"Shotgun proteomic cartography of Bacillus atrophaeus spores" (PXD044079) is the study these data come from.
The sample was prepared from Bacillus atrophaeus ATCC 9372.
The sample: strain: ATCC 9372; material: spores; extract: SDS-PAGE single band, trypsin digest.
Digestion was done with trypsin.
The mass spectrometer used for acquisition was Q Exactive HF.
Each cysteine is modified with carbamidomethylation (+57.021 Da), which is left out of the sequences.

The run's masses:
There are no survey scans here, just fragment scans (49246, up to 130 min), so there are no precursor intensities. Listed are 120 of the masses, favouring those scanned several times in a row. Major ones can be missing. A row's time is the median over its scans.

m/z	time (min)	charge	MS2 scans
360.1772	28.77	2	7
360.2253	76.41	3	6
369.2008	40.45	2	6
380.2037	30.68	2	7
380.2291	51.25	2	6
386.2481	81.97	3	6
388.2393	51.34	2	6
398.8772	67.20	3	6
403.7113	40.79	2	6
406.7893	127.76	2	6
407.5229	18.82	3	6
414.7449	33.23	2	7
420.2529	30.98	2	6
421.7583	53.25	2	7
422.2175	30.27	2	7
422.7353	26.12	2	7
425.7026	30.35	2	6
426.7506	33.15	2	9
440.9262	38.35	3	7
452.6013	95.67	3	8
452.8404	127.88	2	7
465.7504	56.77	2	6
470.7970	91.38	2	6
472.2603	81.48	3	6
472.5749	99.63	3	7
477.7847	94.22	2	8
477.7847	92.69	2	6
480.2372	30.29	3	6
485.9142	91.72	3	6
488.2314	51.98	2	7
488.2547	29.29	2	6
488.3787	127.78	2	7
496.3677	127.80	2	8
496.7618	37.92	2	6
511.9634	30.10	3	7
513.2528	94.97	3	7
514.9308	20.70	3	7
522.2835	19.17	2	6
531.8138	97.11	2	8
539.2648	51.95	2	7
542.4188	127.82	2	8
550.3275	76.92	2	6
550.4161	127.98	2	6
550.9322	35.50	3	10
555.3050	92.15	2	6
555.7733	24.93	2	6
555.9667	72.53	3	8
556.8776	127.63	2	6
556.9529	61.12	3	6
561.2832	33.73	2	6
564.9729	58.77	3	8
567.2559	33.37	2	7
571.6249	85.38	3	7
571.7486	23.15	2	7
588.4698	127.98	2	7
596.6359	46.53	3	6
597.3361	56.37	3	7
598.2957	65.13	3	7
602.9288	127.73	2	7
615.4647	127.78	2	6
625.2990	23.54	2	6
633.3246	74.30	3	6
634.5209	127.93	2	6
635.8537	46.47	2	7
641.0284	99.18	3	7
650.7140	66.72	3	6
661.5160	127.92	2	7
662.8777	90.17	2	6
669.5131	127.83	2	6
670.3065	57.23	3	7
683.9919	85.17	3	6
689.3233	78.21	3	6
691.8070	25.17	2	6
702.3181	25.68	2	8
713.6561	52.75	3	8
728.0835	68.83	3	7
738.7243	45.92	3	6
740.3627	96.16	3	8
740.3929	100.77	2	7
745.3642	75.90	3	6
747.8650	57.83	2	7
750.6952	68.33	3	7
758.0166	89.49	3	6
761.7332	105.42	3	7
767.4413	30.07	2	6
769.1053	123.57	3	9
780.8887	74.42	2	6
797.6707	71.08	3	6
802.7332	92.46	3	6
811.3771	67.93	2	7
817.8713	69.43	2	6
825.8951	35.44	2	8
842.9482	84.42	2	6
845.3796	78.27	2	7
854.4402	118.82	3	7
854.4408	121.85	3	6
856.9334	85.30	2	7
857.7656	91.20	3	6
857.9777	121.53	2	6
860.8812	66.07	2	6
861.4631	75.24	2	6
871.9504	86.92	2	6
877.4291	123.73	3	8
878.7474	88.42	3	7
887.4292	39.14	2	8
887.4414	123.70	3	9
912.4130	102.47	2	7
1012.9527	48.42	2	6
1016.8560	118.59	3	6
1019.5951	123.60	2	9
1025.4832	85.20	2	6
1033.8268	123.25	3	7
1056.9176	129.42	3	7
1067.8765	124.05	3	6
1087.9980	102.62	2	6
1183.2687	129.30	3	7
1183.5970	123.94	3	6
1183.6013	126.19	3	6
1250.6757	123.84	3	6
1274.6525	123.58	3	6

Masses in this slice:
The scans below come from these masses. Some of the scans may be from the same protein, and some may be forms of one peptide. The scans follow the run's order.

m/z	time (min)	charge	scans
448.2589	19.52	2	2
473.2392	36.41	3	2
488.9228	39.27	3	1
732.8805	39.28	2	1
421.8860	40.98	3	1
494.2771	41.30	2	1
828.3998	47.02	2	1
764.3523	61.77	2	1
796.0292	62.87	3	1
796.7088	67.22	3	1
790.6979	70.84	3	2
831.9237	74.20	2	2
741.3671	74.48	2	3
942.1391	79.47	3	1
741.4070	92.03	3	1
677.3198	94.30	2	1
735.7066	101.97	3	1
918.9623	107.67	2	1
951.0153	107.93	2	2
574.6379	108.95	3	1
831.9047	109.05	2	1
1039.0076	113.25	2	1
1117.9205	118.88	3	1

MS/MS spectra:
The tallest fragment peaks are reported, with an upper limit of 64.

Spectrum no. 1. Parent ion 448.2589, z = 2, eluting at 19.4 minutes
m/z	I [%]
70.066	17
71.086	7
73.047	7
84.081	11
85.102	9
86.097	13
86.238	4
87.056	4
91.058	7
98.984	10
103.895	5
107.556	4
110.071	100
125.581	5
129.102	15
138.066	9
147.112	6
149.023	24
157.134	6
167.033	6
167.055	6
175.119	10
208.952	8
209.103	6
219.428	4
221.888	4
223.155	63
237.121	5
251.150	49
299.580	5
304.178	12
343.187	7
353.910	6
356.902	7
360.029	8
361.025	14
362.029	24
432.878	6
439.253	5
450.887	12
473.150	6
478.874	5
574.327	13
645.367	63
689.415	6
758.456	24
Hits:
1. HLASQALR [0.99]
From: P-type calcium transport ATPase (BATR1942_05620, A0ABN3ZBE9)
Fragment matches:
110.071 → imm(H)
223.155 → a2
645.367 → y6
251.150 → b2
758.456 → y7
574.327 → y5
86.097 → imm(L/I)
304.178 → b3-H2O
175.119 → y1
439.253 → precursor-H2O++

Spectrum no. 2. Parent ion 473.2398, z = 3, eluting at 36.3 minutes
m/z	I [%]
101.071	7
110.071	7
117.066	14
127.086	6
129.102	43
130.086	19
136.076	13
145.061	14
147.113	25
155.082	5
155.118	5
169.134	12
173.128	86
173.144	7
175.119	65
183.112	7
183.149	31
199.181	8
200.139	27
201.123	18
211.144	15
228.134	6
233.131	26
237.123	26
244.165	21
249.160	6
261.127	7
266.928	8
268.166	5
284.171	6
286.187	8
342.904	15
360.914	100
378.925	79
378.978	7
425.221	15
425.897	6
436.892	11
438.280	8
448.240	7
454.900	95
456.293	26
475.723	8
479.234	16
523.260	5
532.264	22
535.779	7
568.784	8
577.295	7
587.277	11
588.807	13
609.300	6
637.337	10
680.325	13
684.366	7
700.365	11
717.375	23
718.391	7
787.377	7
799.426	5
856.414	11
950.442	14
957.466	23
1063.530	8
Hits:
1. TVM(+15.99)ITGDHVETAK [0.99]
From: P-type calcium transport ATPase (BATR1942_05620, A0ABN3ZBE9)
Fragment matches:
173.128 → a2
129.102 → y1-H2O
200.139 → y2-H2O
147.113 → y1
957.466 → y9
130.086 → y1-NH3
201.123 → b2
479.234 → y9++
856.414 → y8
448.240 → y4
183.112 → b2-H2O
110.071 → imm(H)
684.366 → y6
535.779 → y10++
577.295 → y11-CH4SO++
609.300 → y11++

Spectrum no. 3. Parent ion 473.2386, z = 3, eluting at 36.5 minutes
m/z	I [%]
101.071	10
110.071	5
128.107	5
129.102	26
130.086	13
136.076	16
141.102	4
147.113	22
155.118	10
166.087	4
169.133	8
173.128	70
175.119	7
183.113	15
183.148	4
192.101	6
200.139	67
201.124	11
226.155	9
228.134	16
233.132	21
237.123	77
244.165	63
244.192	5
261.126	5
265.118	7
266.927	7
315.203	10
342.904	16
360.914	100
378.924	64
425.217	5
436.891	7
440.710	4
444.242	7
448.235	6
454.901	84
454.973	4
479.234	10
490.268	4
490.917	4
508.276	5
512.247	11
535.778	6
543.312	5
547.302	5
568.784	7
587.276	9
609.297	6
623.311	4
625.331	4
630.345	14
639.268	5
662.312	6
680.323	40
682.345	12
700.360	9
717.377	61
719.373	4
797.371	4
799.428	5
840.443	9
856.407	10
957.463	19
The same precursor as scan 2 and at about the same time. Shared peaks include that scan's b2, y1, y4, y8, y9, y9++, y10++ and y11++.
Hits:
1. TVM(+15.99)ITGDHVETAK [0.99]
From: P-type calcium transport ATPase (BATR1942_05620, A0ABN3ZBE9)
Fragment matches:
173.128 → a2
200.139 → y2-H2O
129.102 → y1-H2O
147.113 → y1
957.463 → y9
183.113 → b2-H2O
130.086 → y1-NH3
201.124 → b2
856.407 → y8
479.234 → y9++
535.778 → y10++
609.297 → y11++
448.235 → y4
110.071 → imm(H)
547.302 → y5

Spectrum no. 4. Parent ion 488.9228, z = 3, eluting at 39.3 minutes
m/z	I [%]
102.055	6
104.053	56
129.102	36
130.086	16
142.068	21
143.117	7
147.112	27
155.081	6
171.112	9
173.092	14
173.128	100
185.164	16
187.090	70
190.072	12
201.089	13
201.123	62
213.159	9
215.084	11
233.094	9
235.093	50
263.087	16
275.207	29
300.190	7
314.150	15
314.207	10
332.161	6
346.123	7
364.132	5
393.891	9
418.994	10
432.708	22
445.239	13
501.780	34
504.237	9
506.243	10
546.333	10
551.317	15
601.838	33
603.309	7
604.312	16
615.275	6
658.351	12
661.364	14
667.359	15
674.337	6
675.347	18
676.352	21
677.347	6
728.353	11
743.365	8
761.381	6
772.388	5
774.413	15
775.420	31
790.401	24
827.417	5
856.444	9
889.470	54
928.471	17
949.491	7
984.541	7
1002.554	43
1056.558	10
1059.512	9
Hits:
1. MMTVIVEDRDKK [0.99]
From: P-type calcium transport ATPase (BATR1942_05620, A0ABN3ZBE9)
Fragment matches:
173.128 → int. TV-CO
201.123 → int. TV
104.053 → imm(M)
889.470 → y7
235.093 → a2
1002.554 → y8
129.102 → y1-H2O
501.780 → y8++
601.838 → y10++
275.207 → y2
147.112 → y1
790.401 → y6
185.164 → int. VI-CO
263.087 → b2
130.086 → y1-NH3
551.317 → y9++
667.359 → y11++
314.150 → int. MTV-H2O
661.364 → y5
445.239 → y7++
658.351 → y11-H2O++
215.084 → int. MT-H2O
546.333 → y4
314.207 → int. TVI
233.094 → int. MT
213.159 → int. VI
346.123 → b3-H2O
984.541 → y8-H2O
102.055 → imm(E)
332.161 → int. MTV
364.132 → b3
772.388 → y6-H2O

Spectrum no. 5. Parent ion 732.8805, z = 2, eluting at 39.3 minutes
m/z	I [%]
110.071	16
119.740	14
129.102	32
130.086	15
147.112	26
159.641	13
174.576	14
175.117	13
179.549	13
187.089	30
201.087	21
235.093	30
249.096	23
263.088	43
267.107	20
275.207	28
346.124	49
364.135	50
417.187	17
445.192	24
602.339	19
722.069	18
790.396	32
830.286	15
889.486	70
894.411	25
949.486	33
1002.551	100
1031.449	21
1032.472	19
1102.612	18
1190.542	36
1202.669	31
The same neutral mass as scan 4, at another charge and at about the same time. Shared peaks include scan 4's b2, b3, y1, y2, y6 and y8.
Hits:
1. MMTVIVEDRDKK [0.99]
From: P-type calcium transport ATPase (BATR1942_05620, A0ABN3ZBE9)
Fragment matches:
1002.551 → y8
364.135 → b3
346.124 → b3-H2O
263.088 → b2
1190.542 → b10
129.102 → y1-H2O
790.396 → y6
1202.669 → y10
235.093 → a2
275.207 → y2
147.112 → y1
445.192 → b4-H2O
130.086 → y1-NH3

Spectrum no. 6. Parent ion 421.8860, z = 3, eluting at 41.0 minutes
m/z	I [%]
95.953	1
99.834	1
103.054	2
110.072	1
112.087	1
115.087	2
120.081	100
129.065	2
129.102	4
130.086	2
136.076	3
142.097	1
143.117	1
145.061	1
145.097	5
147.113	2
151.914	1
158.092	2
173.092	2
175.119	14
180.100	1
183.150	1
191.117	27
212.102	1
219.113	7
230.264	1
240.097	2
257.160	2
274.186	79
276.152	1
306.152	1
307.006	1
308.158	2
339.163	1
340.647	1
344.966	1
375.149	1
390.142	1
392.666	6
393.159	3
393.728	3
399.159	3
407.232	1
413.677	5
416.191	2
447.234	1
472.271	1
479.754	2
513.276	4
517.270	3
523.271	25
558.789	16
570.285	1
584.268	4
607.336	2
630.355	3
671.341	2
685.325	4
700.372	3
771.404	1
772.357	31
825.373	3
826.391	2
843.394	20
Hits:
1. FASGDRIGADVR [0.99]
From: P-type calcium transport ATPase (BATR1942_05620, A0ABN3ZBE9)
Fragment matches:
120.081 → imm(F)
274.186 → y2
191.117 → a2
523.271 → y10++
558.789 → y11++
175.119 → y1
219.113 → b2
517.270 → y5
630.355 → y6
393.728 → y7++
257.160 → y2-NH3
479.754 → y9++
158.092 → y1-NH3
129.065 → int. GA
416.191 → int. SGDR
112.087 → imm(R-NH3)
145.061 → int. SG

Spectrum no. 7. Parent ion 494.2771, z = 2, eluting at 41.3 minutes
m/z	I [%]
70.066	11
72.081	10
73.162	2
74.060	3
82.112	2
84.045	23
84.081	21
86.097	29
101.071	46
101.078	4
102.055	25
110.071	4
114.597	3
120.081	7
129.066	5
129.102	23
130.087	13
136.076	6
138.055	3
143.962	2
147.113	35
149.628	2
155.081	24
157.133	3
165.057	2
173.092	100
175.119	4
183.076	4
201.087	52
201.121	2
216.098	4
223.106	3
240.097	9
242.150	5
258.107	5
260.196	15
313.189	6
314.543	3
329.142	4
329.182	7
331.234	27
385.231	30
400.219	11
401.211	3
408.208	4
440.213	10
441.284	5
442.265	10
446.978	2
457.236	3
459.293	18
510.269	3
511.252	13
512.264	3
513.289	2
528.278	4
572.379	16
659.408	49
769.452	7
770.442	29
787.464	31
Hits:
1. AEQSLQALK [0.99]
From: P-type calcium transport ATPase (BATR1942_05620, A0ABN3ZBE9)
Fragment matches:
173.092 → a2
201.087 → b2
659.408 → y6
101.071 → imm(Q)
147.113 → y1
787.464 → y7
385.231 → y7-H2O++
86.097 → imm(L/I)
770.442 → y7-NH3
331.234 → y3
102.055 → imm(E)
84.045 → imm(E-H2O)
129.102 → y1-H2O
84.081 → imm(K-NH3)
459.293 → y4
572.379 → y5
260.196 → y2
130.087 → y1-NH3
511.252 → b5-H2O
400.219 → int. SLQA
442.265 → y4-NH3
240.097 → int. EQ-H2O
329.182 → int. QSL
769.452 → y7-H2O
313.189 → int. LQA
441.284 → y4-H2O
242.150 → int. LQ
258.107 → int. EQ
216.098 → int. QS
329.142 → b3
183.076 → b2-H2O
457.236 → int. QSLQ

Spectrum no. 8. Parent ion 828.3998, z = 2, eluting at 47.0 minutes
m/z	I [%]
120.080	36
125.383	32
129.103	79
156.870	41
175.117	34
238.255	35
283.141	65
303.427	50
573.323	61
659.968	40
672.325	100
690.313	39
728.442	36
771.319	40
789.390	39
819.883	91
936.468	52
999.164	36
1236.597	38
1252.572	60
Hits:
1. KAGFSNDFVQSHYR [0.90]
From: P-type calcium transport ATPase (BATR1942_05620, A0ABN3ZBE9)
Fragment matches:
672.325 → y5-H2O
819.883 → precursor-NH3++
1252.572 → y10
936.468 → y7
789.390 → y6
120.080 → imm(F)
175.117 → y1

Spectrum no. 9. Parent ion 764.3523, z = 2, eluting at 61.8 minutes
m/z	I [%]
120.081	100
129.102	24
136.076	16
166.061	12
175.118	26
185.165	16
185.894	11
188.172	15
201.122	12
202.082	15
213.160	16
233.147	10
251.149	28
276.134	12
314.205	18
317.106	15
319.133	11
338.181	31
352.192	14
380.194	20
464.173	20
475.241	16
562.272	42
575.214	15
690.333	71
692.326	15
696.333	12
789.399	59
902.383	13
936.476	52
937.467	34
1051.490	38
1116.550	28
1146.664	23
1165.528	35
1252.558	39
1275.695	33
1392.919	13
Against scan 8, this peptide measures about 128.10 Da lighter. Shared peaks include that scan's y1, y6, y7 and y10.
Hits:
1. AGFSNDFVQSHYR [0.99]
From: P-type calcium transport ATPase (BATR1942_05620, A0ABN3ZBE9)
Fragment matches:
120.081 → imm(F)
690.333 → y5
789.399 → y6
936.476 → y7
562.272 → y4
1252.558 → y10
1051.490 → y8
1165.528 → y9
338.181 → y2
175.118 → y1
464.173 → int. FSND
475.241 → y3
136.076 → imm(Y)
202.082 → int. SN
317.106 → int. SND
575.214 → b6-NH3
276.134 → b3

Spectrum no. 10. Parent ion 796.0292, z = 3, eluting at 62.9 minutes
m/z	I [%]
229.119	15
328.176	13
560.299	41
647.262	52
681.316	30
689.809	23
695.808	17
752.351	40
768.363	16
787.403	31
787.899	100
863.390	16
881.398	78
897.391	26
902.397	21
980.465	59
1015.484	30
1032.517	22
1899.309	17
Hits:
1. MKFHEM(+15.99)EQTDLVEATNTSMK [0.50]
2. M(+15.99)KFHEMEQTDLVEATNTSMK [0.40]
From: P-type calcium transport ATPase (BATR1942_05620, A0ABN3ZBE9)
Fragment matches under the best match:
881.398 → y8
980.465 → y9
647.262 → b10++
752.351 → y7
681.316 → y6
863.390 → y8-H2O
229.119 → int. DL

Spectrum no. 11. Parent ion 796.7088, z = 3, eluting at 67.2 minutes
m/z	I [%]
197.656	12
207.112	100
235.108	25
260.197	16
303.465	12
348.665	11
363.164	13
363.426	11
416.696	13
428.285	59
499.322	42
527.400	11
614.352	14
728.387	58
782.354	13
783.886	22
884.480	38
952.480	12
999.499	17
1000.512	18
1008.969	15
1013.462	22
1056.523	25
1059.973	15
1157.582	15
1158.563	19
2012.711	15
Hits:
1. AYQEN(+0.98)GHIVAM(+15.99)TGDGVNDAPAIK [0.90]
From: P-type calcium transport ATPase (BATR1942_05620, A0ABN3ZBE9)
Fragment matches:
207.112 → a2
428.285 → y4
728.387 → y7
499.322 → y5
884.480 → y9
1056.523 → y11
235.108 → b2
1013.462 → b9
999.499 → y10
260.197 → y2
1157.582 → y12
614.352 → y6
363.164 → b3

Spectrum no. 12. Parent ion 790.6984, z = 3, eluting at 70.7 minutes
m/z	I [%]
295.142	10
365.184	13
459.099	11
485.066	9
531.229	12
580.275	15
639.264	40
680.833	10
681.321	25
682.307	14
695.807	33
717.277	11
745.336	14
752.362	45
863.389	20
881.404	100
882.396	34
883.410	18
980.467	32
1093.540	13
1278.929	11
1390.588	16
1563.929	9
Hits:
1. MKFHEMEQTDLVEATNTSMK [0.90]
From: P-type calcium transport ATPase (BATR1942_05620, A0ABN3ZBE9)
Fragment matches:
881.404 → y8
752.362 → y7
639.264 → b10++
695.807 → b11++
980.467 → y9
681.321 → y6
863.389 → y8-H2O
1390.588 → b11
580.275 → y5
745.336 → b12++
1093.540 → y10
365.184 → y3
531.229 → b8++

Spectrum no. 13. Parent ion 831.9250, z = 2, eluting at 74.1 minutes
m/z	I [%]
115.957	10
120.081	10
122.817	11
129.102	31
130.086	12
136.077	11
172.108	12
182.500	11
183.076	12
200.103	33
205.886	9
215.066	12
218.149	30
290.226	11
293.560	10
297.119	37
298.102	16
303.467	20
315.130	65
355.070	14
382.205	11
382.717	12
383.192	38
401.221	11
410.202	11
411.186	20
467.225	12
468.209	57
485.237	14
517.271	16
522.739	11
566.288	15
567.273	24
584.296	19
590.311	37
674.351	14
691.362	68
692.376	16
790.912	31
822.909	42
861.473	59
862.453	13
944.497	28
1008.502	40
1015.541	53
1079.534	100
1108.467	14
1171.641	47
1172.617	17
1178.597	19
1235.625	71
Hits:
1. QADIGVAM(+15.99)GITGTDVAK [0.99]
From: P-type calcium transport ATPase (BATR1942_05620, A0ABN3ZBE9)
Fragment matches:
1079.534 → y11
1235.625 → y13
691.362 → y7
315.130 → b3
861.473 → y9
468.209 → b5-NH3
1015.541 → y11-CH4SO
822.909 → precursor-H2O++
1008.502 → y10
590.311 → y6
297.119 → b3-H2O
200.103 → b2
129.102 → y1-H2O
218.149 → y2
944.497 → y10-CH4SO
567.273 → b6-NH3
411.186 → b4-NH3
584.296 → b6
1178.597 → y12
298.102 → b3-NH3
566.288 → b6-H2O
485.237 → b5
130.086 → y1-NH3
172.108 → a2
183.076 → b2-NH3
467.225 → b5-H2O
410.202 → b4-H2O

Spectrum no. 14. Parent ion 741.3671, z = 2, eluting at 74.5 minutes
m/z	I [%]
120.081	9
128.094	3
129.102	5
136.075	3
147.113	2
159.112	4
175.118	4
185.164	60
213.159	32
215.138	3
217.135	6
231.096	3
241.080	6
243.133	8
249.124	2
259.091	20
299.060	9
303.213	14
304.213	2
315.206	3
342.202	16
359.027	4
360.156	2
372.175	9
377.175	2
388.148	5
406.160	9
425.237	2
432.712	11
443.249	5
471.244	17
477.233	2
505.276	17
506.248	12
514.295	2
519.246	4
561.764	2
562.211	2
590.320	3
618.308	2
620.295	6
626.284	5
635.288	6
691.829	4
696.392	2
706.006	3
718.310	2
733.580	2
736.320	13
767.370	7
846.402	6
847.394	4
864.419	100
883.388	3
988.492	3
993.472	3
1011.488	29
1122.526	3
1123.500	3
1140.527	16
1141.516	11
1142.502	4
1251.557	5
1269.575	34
Hits:
1. VIEEFPFDSDRK [0.99]
From: P-type calcium transport ATPase (BATR1942_05620, A0ABN3ZBE9)
Fragment matches:
864.419 → y7
185.164 → a2
1269.575 → y10
213.159 → b2
1011.488 → y8
259.091 → int. EE
505.276 → y4
471.244 → b4
1140.527 → y9
342.202 → b3
303.213 → y2
506.248 → y8++
432.712 → y7++
372.175 → int. IEE
120.081 → imm(F)
406.160 → int. EEF
243.133 → int. IE
767.370 → y6
635.288 → y10++
241.080 → int. EE-H2O
620.295 → y5
846.402 → y7-H2O
626.284 → y10-H2O++
129.102 → y1-H2O
1251.557 → y10-H2O
443.249 → a4
388.148 → int. EEF-H2O
691.829 → y11++
847.394 → y7-NH3
519.246 → int. IEEF
1122.526 → y9-H2O
590.320 → a5
215.138 → int. IE-CO
231.096 → int. EE-CO
1123.500 → y9-NH3
993.472 → y8-H2O
360.156 → int. PFD
561.764 → y9-H2O++
618.308 → b5
562.211 → int. PFDSD
718.310 → int. PFDSDR
147.113 → y1

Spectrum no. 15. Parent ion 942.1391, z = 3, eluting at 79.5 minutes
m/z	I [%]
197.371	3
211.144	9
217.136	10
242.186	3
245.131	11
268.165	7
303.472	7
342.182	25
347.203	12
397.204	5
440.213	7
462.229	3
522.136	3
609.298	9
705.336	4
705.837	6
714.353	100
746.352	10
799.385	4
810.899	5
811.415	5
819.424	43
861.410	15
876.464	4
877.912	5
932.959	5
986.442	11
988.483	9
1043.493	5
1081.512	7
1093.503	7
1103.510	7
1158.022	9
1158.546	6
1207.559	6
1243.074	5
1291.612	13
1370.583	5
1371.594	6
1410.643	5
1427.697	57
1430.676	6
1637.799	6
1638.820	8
Hits:
1. KLPAVETLGCASIICSDKTGTMTQNK selected as M+1 [0.90]
From: P-type calcium transport ATPase (BATR1942_05620, A0ABN3ZBE9)
Fragment matches:
1291.612 → y24++
986.442 → y18++
1158.022 → y21++
1093.503 → y20++
1158.546 → b22-H2O++
1207.559 → y22++
1371.594 → y12 13C
877.912 → y16++
1370.583 → y12
1243.074 → y23++
242.186 → b2

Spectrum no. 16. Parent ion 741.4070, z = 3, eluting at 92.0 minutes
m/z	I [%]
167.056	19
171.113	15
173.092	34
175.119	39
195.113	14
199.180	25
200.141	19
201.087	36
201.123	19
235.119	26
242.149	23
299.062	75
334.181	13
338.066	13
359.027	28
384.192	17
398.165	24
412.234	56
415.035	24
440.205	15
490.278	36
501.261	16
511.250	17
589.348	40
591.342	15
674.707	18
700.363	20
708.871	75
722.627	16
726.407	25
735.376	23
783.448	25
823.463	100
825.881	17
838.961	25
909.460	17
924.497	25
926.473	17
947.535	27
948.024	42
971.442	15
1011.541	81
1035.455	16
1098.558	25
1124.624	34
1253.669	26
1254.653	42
Hits:
1. AEQSLQALKELSTPHVMALR [0.99]
From: P-type calcium transport ATPase (BATR1942_05620, A0ABN3ZBE9)
Fragment matches:
823.463 → y7
1011.541 → y9
412.234 → y7++
589.348 → y5
175.119 → y1
201.087 → b2
490.278 → y4
1124.624 → y10
173.092 → a2
947.535 → y17++
235.119 → int. PH
1253.669 → y11
838.961 → y15-NH3++
726.407 → y6
783.448 → y14++
924.497 → y8
398.165 → b4-H2O
242.149 → int. LQ
201.123 → int. SL
674.707 → y18+++
511.250 → b5-H2O

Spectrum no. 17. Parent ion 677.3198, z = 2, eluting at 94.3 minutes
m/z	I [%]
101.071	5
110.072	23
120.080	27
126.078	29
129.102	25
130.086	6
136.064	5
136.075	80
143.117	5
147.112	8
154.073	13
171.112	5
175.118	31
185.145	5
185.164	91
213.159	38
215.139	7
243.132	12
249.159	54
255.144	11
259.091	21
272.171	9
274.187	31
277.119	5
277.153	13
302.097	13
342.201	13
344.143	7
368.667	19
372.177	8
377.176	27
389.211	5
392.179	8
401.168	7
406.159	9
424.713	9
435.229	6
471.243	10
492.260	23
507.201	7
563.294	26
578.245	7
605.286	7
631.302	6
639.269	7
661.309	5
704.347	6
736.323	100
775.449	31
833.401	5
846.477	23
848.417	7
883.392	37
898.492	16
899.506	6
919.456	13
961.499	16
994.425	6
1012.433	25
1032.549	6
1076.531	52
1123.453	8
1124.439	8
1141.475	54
Compared with scan 14, this peptide measures about 128.09 Da lighter. The peaks in common include scan 14's b2, b3 and b4. Shifted by that mass, divided by the ion's charge: that scan's y2 to 175.118 (y1 here), y4 to 377.176 (y3 here), y6 to 639.269 (y5 here), y7 to 736.323 (y6 here), y7++ to 368.667 (y6++ here).
Hits:
1. VIEEFPFDSDR [0.99]
From: P-type calcium transport ATPase (BATR1942_05620, A0ABN3ZBE9)
Fragment matches:
736.323 → y6
185.164 → a2
1141.475 → y9
213.159 → b2
883.392 → y7
175.118 → y1
377.176 → y3
120.080 → imm(F)
1012.433 → y8
259.091 → int. EE
368.667 → y6++
342.201 → b3
243.132 → int. IE
471.243 → b4
406.159 → int. EEF
1124.439 → y9-NH3
372.177 → int. IEE
639.269 → y5
215.139 → int. IE-CO
994.425 → y8-H2O
277.119 → int. EF

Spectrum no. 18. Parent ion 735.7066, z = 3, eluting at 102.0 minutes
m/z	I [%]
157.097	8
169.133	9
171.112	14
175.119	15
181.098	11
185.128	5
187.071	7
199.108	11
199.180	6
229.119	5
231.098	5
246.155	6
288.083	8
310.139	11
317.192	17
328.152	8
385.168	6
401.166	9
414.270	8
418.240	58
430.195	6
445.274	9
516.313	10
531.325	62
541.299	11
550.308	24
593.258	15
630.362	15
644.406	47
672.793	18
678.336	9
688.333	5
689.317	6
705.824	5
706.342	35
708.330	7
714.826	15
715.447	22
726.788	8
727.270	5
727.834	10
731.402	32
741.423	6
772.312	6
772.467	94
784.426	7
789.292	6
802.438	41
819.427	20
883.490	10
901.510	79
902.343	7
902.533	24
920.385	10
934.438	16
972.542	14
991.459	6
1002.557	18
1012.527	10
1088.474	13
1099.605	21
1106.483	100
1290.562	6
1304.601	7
Hits:
1. KDGEYILDGDPTEGALLTAAR [0.99]
From: P-type calcium transport ATPase (BATR1942_05620, A0ABN3ZBE9)
Fragment matches:
1106.483 → b10
772.467 → y8
901.510 → y9
531.325 → y5
418.240 → y4
644.406 → y6
706.342 → b6
550.308 → y11++
715.447 → y7
1099.605 → y11
819.427 → b7
1002.557 → y10
317.192 → y3
934.438 → b8
175.119 → y1
593.258 → b5
171.112 → int. PT-CO
1088.474 → b10-H2O
541.299 → y11-H2O++
310.139 → int. PTE-H2O
181.098 → int. PT-H2O
199.108 → int. PT
883.490 → y9-H2O
401.166 → int. LDGD
288.083 → int. DGD
328.152 → int. PTE
708.330 → b13-H2O++
1304.601 → b12
187.071 → int. GE
689.317 → b6-NH3
385.168 → int. PTEG
430.195 → b4
991.459 → b9
246.155 → y2
688.333 → b6-H2O
229.119 → int. LD
185.128 → int. AL
231.098 → int. TE

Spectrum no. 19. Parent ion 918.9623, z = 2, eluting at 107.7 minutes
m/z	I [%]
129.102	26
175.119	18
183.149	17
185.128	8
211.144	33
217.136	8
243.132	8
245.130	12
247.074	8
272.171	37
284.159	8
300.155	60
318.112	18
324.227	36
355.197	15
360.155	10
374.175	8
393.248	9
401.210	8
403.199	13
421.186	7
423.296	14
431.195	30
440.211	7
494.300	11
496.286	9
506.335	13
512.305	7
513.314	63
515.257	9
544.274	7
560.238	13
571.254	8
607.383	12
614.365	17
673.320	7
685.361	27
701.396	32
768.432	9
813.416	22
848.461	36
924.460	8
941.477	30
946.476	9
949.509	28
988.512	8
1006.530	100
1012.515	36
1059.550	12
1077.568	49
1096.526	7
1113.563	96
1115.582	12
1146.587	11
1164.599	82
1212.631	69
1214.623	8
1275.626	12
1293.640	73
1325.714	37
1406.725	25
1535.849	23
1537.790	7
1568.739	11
Hits:
1. IADMLESAGTFSTPLQR [0.99]
From: P-type calcium transport ATPase (BATR1942_05620, A0ABN3ZBE9)
Fragment matches:
1006.530 → y9
1164.599 → y11
1293.640 → y12
513.314 → y4
300.155 → b3
1077.568 → y10
848.461 → y7
211.144 → int. PL
701.396 → y6
431.195 → b4
949.509 → y8
1406.725 → y13
175.119 → y1
318.112 → int. ADM
183.149 → int. PL-CO
614.365 → y5
403.199 → a4
1059.550 → y10-H2O
245.130 → int. ML
1275.626 → y12-H2O
1146.587 → y11-H2O
360.155 → int. DML
496.286 → y4-NH3
247.074 → int. DM
185.128 → b2
374.175 → int. MLE
988.512 → y9-H2O
217.136 → int. ML-CO
243.132 → int. LE
544.274 → b5
673.320 → b6
Apparently also in the isolation window: TSLPLLVTAQQGLNEPR (2+, m/z 919.01): y2 272.171, b5 512.305, y4 515.257, y6 685.361, y7 813.416, y8 941.477, y9 1012.515, y10 1113.563, y11 1212.631, y12 1325.714, y14 1535.849

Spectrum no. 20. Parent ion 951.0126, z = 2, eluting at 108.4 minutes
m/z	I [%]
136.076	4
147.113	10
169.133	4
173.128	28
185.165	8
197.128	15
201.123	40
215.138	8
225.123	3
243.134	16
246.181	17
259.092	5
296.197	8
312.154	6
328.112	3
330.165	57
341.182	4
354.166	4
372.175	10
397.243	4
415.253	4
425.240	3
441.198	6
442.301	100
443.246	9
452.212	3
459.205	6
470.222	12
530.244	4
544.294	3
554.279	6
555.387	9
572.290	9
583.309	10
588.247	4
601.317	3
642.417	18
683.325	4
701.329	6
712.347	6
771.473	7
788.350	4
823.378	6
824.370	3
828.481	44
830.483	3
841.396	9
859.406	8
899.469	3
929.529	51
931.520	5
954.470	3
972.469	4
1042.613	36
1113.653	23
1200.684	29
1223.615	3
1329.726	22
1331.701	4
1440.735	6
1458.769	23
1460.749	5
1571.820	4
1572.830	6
Hits:
1. SLEIEESALTGESLPVVK [0.99]
From: P-type calcium transport ATPase (BATR1942_05620, A0ABN3ZBE9)
Fragment matches:
442.301 → y4
330.165 → b3
929.529 → y9
828.481 → y8
201.123 → b2
1042.613 → y10
1200.684 → y12
173.128 → a2
1458.769 → y14
1113.653 → y11
1329.726 → y13
642.417 → y6
246.181 → y2
243.134 → int. LE
197.128 → int. PV
372.175 → int. EIE
147.113 → y1
572.290 → b5
443.246 → b4
555.387 → y5
841.396 → b8-H2O
296.197 → int. PVV
859.406 → b8
215.138 → int. LT
554.279 → b5-H2O
459.205 → int. IEES
312.154 → b3-H2O
701.329 → b6
259.092 → int. EE
683.325 → b6-H2O
415.253 → a4
169.133 → int. PV-CO
354.166 → int. EIE-H2O
397.243 → int. SLPV
544.294 → a5
954.470 → b9-H2O
425.240 → b4-H2O
225.123 → int. LE-H2O

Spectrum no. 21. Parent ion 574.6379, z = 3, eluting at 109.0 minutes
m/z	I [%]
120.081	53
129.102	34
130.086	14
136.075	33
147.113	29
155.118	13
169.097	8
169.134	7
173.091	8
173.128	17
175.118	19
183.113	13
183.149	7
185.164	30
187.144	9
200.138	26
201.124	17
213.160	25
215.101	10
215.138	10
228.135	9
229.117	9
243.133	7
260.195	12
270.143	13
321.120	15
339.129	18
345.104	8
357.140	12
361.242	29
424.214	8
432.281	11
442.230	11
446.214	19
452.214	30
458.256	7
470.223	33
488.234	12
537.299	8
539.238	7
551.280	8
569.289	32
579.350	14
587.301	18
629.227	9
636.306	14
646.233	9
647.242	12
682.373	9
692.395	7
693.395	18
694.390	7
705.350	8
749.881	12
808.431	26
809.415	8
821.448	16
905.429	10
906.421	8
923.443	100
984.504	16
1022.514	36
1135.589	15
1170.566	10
Hits:
1. EASSLVLVDDNFATIK [0.99]
From: P-type calcium transport ATPase (BATR1942_05620, A0ABN3ZBE9)
Fragment matches:
923.443 → y8
120.081 → imm(F)
1022.514 → y9
129.102 → y1-H2O
470.223 → b5-H2O
569.289 → b6-H2O
185.164 → int. LV-CO
361.242 → y3
147.113 → y1
213.160 → int. LV
693.395 → y6
587.301 → b6
201.124 → int. SL
173.128 → int. SL-CO
1135.589 → y10
579.350 → y5
130.086 → y1-NH3
183.113 → int. SL-H2O
260.195 → y2
488.234 → b5
357.140 → b4-H2O
432.281 → y4
215.101 → int. VD
215.138 → int. TI
905.429 → y8-H2O
682.373 → b7-H2O
187.144 → int. TI-CO
345.104 → int. DDN
173.091 → a2
906.421 → y8-NH3

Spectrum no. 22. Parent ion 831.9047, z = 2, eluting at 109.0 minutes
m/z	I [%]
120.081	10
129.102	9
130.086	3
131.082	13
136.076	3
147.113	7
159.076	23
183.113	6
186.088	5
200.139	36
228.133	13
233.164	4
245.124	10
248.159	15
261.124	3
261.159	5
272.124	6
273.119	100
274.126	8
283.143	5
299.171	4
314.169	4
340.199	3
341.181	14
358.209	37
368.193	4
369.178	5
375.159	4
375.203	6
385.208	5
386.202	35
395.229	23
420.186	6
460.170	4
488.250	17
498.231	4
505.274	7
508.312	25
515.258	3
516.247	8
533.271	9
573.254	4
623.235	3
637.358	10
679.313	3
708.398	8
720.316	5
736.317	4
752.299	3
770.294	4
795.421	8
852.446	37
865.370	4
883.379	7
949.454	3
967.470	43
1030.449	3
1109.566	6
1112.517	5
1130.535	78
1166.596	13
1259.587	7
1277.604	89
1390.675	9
Hits:
1. SANIFYDGSAELFTK [0.99]
From: P-type calcium transport ATPase (BATR1942_05620, A0ABN3ZBE9)
Fragment matches:
273.119 → b3
1277.604 → y11
1130.535 → y10
967.470 → y9
358.209 → a4
852.446 → y8
200.139 → int. NI-CO
386.202 → b4
508.312 → y4
159.076 → b2
395.229 → y3
248.159 → y2
131.082 → a2
228.133 → int. NI
637.358 → y5
120.081 → imm(F)
245.124 → a3
129.102 → y1-H2O
1390.675 → y12
533.271 → b5
708.398 → y6
516.247 → b5-NH3
795.421 → y7
147.113 → y1
505.274 → a5
1259.587 → y11-H2O
375.203 → int. NIF
186.088 → int. AN
369.178 → b4-NH3
261.159 → int. IF
1112.517 → y10-H2O
299.171 → int. ANI
233.164 → int. IF-CO
368.193 → b4-H2O
314.169 → int. AEL
136.076 → imm(Y)
679.313 → b6-NH3
130.086 → y1-NH3
515.258 → b5-H2O
949.454 → y9-H2O

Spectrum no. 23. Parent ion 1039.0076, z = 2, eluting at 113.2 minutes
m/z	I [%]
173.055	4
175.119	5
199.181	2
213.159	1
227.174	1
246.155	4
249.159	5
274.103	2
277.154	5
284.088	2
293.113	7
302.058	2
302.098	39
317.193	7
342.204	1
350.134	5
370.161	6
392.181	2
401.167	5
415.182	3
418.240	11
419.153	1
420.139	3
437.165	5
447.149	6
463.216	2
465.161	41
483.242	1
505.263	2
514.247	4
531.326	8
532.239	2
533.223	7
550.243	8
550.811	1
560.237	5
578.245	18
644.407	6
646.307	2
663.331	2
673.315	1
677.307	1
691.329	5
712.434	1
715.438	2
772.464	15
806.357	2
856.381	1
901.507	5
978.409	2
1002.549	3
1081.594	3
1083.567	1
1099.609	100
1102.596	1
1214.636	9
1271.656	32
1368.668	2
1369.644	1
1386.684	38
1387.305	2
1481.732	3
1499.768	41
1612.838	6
Compared with scan 18, the neutral mass is about 128.10 Da lighter. Recurring here: that scan's y4, y5, y6, y7, y8, y9, y10 and y11. Shifted by that mass: that scan's b4 to 302.098 (b3 here), b5 to 465.161 (b4 here), b6 to 578.245 (b5 here), b7 to 691.329 (b6 here), b8 to 806.357 (b7 here).
Hits:
1. DGEYILDGDPTEGALLTAAR [0.99]
From: P-type calcium transport ATPase (BATR1942_05620, A0ABN3ZBE9)
Fragment matches:
1099.609 → y11
465.161 → b4
1499.768 → y15
302.098 → b3
1386.684 → y14
1271.656 → y13
578.245 → b5
772.464 → y8
418.240 → y4
1214.636 → y12
531.326 → y5
317.193 → y3
293.113 → int. EY
644.407 → y6
447.149 → b4-H2O
1612.838 → y16
249.159 → int. YI-CO
277.154 → int. YI
560.237 → b5-H2O
901.507 → y9
437.165 → a4
350.134 → int. GEY
691.329 → b6
401.167 → int. LDGD
175.119 → y1
246.155 → y2
173.055 → b2
1002.549 → y10
1081.594 → y11-H2O
978.409 → b9
715.438 → y7
663.331 → a6
463.216 → int. GEYI
199.181 → int. IL-CO
284.088 → b3-H2O
505.263 → int. YILD
806.357 → b7
1368.668 → y14-H2O
274.103 → a3
673.315 → b6-H2O
342.204 → int. ILD
227.174 → int. IL

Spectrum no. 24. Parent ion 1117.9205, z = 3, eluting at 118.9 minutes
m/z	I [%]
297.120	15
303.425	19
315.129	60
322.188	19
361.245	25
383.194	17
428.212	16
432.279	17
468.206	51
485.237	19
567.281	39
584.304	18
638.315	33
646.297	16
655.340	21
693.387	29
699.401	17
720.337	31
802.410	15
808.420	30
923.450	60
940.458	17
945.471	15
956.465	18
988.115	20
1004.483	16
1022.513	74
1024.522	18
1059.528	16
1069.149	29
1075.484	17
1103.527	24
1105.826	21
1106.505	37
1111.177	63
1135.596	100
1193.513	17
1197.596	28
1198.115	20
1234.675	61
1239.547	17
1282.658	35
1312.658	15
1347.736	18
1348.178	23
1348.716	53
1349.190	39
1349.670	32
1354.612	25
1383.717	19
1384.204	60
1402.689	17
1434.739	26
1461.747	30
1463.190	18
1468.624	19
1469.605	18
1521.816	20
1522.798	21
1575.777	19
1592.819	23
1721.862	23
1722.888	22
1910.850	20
Hits:
1. QADIGVAMGITGTDVAKEASSLVLVDDNFATIK selected as M+2 [0.90]
From: P-type calcium transport ATPase (BATR1942_05620, A0ABN3ZBE9)
Fragment matches:
1135.596 → y10
1022.513 → y9
1234.675 → y11
315.129 → b3
923.450 → y8
468.206 → b5-NH3
567.281 → b6-NH3
1282.658 → y25++
638.315 → b7-NH3
808.420 → y7
1461.747 → y29++
693.387 → y6
1197.596 → b13-H2O
361.245 → y3
1721.862 → y16
1348.178 → y26++
655.340 → b7
1521.816 → y14
485.237 → b5
1383.717 → y27++
1347.736 → y12
584.304 → b6
432.279 → y4
428.212 → b4
297.120 → b3-H2O

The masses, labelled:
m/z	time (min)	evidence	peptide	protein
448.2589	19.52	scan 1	HLASQALR	P-type calcium transport ATPase (A0ABN3ZBE9)
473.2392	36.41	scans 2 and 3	TVM(+15.99)ITGDHVETAK	P-type calcium transport ATPase (A0ABN3ZBE9)
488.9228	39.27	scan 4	MMTVIVEDRDKK	P-type calcium transport ATPase (A0ABN3ZBE9)
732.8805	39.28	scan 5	MMTVIVEDRDKK	P-type calcium transport ATPase (A0ABN3ZBE9)
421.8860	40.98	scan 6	FASGDRIGADVR	P-type calcium transport ATPase (A0ABN3ZBE9)
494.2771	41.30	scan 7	AEQSLQALK	P-type calcium transport ATPase (A0ABN3ZBE9)
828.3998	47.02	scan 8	KAGFSNDFVQSHYR	P-type calcium transport ATPase (A0ABN3ZBE9)
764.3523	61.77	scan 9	AGFSNDFVQSHYR	P-type calcium transport ATPase (A0ABN3ZBE9)
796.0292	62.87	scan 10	MKFHEM(+15.99)EQTDLVEATNTSMK (site uncertain)	P-type calcium transport ATPase (A0ABN3ZBE9)
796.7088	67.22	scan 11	AYQEN(+0.98)GHIVAM(+15.99)TGDGVNDAPAIK	P-type calcium transport ATPase (A0ABN3ZBE9)
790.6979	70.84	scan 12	MKFHEMEQTDLVEATNTSMK	P-type calcium transport ATPase (A0ABN3ZBE9)
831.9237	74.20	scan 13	QADIGVAM(+15.99)GITGTDVAK	P-type calcium transport ATPase (A0ABN3ZBE9)
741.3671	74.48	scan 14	VIEEFPFDSDRK	P-type calcium transport ATPase (A0ABN3ZBE9)
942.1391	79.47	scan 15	KLPAVETLGCASIICSDKTGTMTQNK selected as M+1	P-type calcium transport ATPase (A0ABN3ZBE9)
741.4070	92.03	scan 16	AEQSLQALKELSTPHVMALR	P-type calcium transport ATPase (A0ABN3ZBE9)
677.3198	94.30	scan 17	VIEEFPFDSDR	P-type calcium transport ATPase (A0ABN3ZBE9)
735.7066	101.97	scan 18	KDGEYILDGDPTEGALLTAAR	P-type calcium transport ATPase (A0ABN3ZBE9)
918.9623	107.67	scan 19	IADMLESAGTFSTPLQR	P-type calcium transport ATPase (A0ABN3ZBE9)
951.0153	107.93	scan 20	SLEIEESALTGESLPVVK	P-type calcium transport ATPase (A0ABN3ZBE9)
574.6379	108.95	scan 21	EASSLVLVDDNFATIK	P-type calcium transport ATPase (A0ABN3ZBE9)
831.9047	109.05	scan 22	SANIFYDGSAELFTK	P-type calcium transport ATPase (A0ABN3ZBE9)
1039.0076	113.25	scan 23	DGEYILDGDPTEGALLTAAR	P-type calcium transport ATPase (A0ABN3ZBE9)
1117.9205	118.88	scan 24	QADIGVAMGITGTDVAKEASSLVLVDDNFATIK selected as M+2	P-type calcium transport ATPase (A0ABN3ZBE9)

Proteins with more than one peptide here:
- Scans 1, 2, 3, 4, 5, 6, 7, 8, 9, 10, 11, 12, 13, 14, 15, 16, 17, 18, 19, 20, 21, 22, 23 and 24: 21 peptides of P-type calcium transport ATPase (BATR1942_05620, A0ABN3ZBE9). These scans cover residues 1-20, 101-120, 140-151, 157-174, 220-236, 310-335, 394-452, 468-482, 494-501, 555-567 and 620-675 of its 890 residues.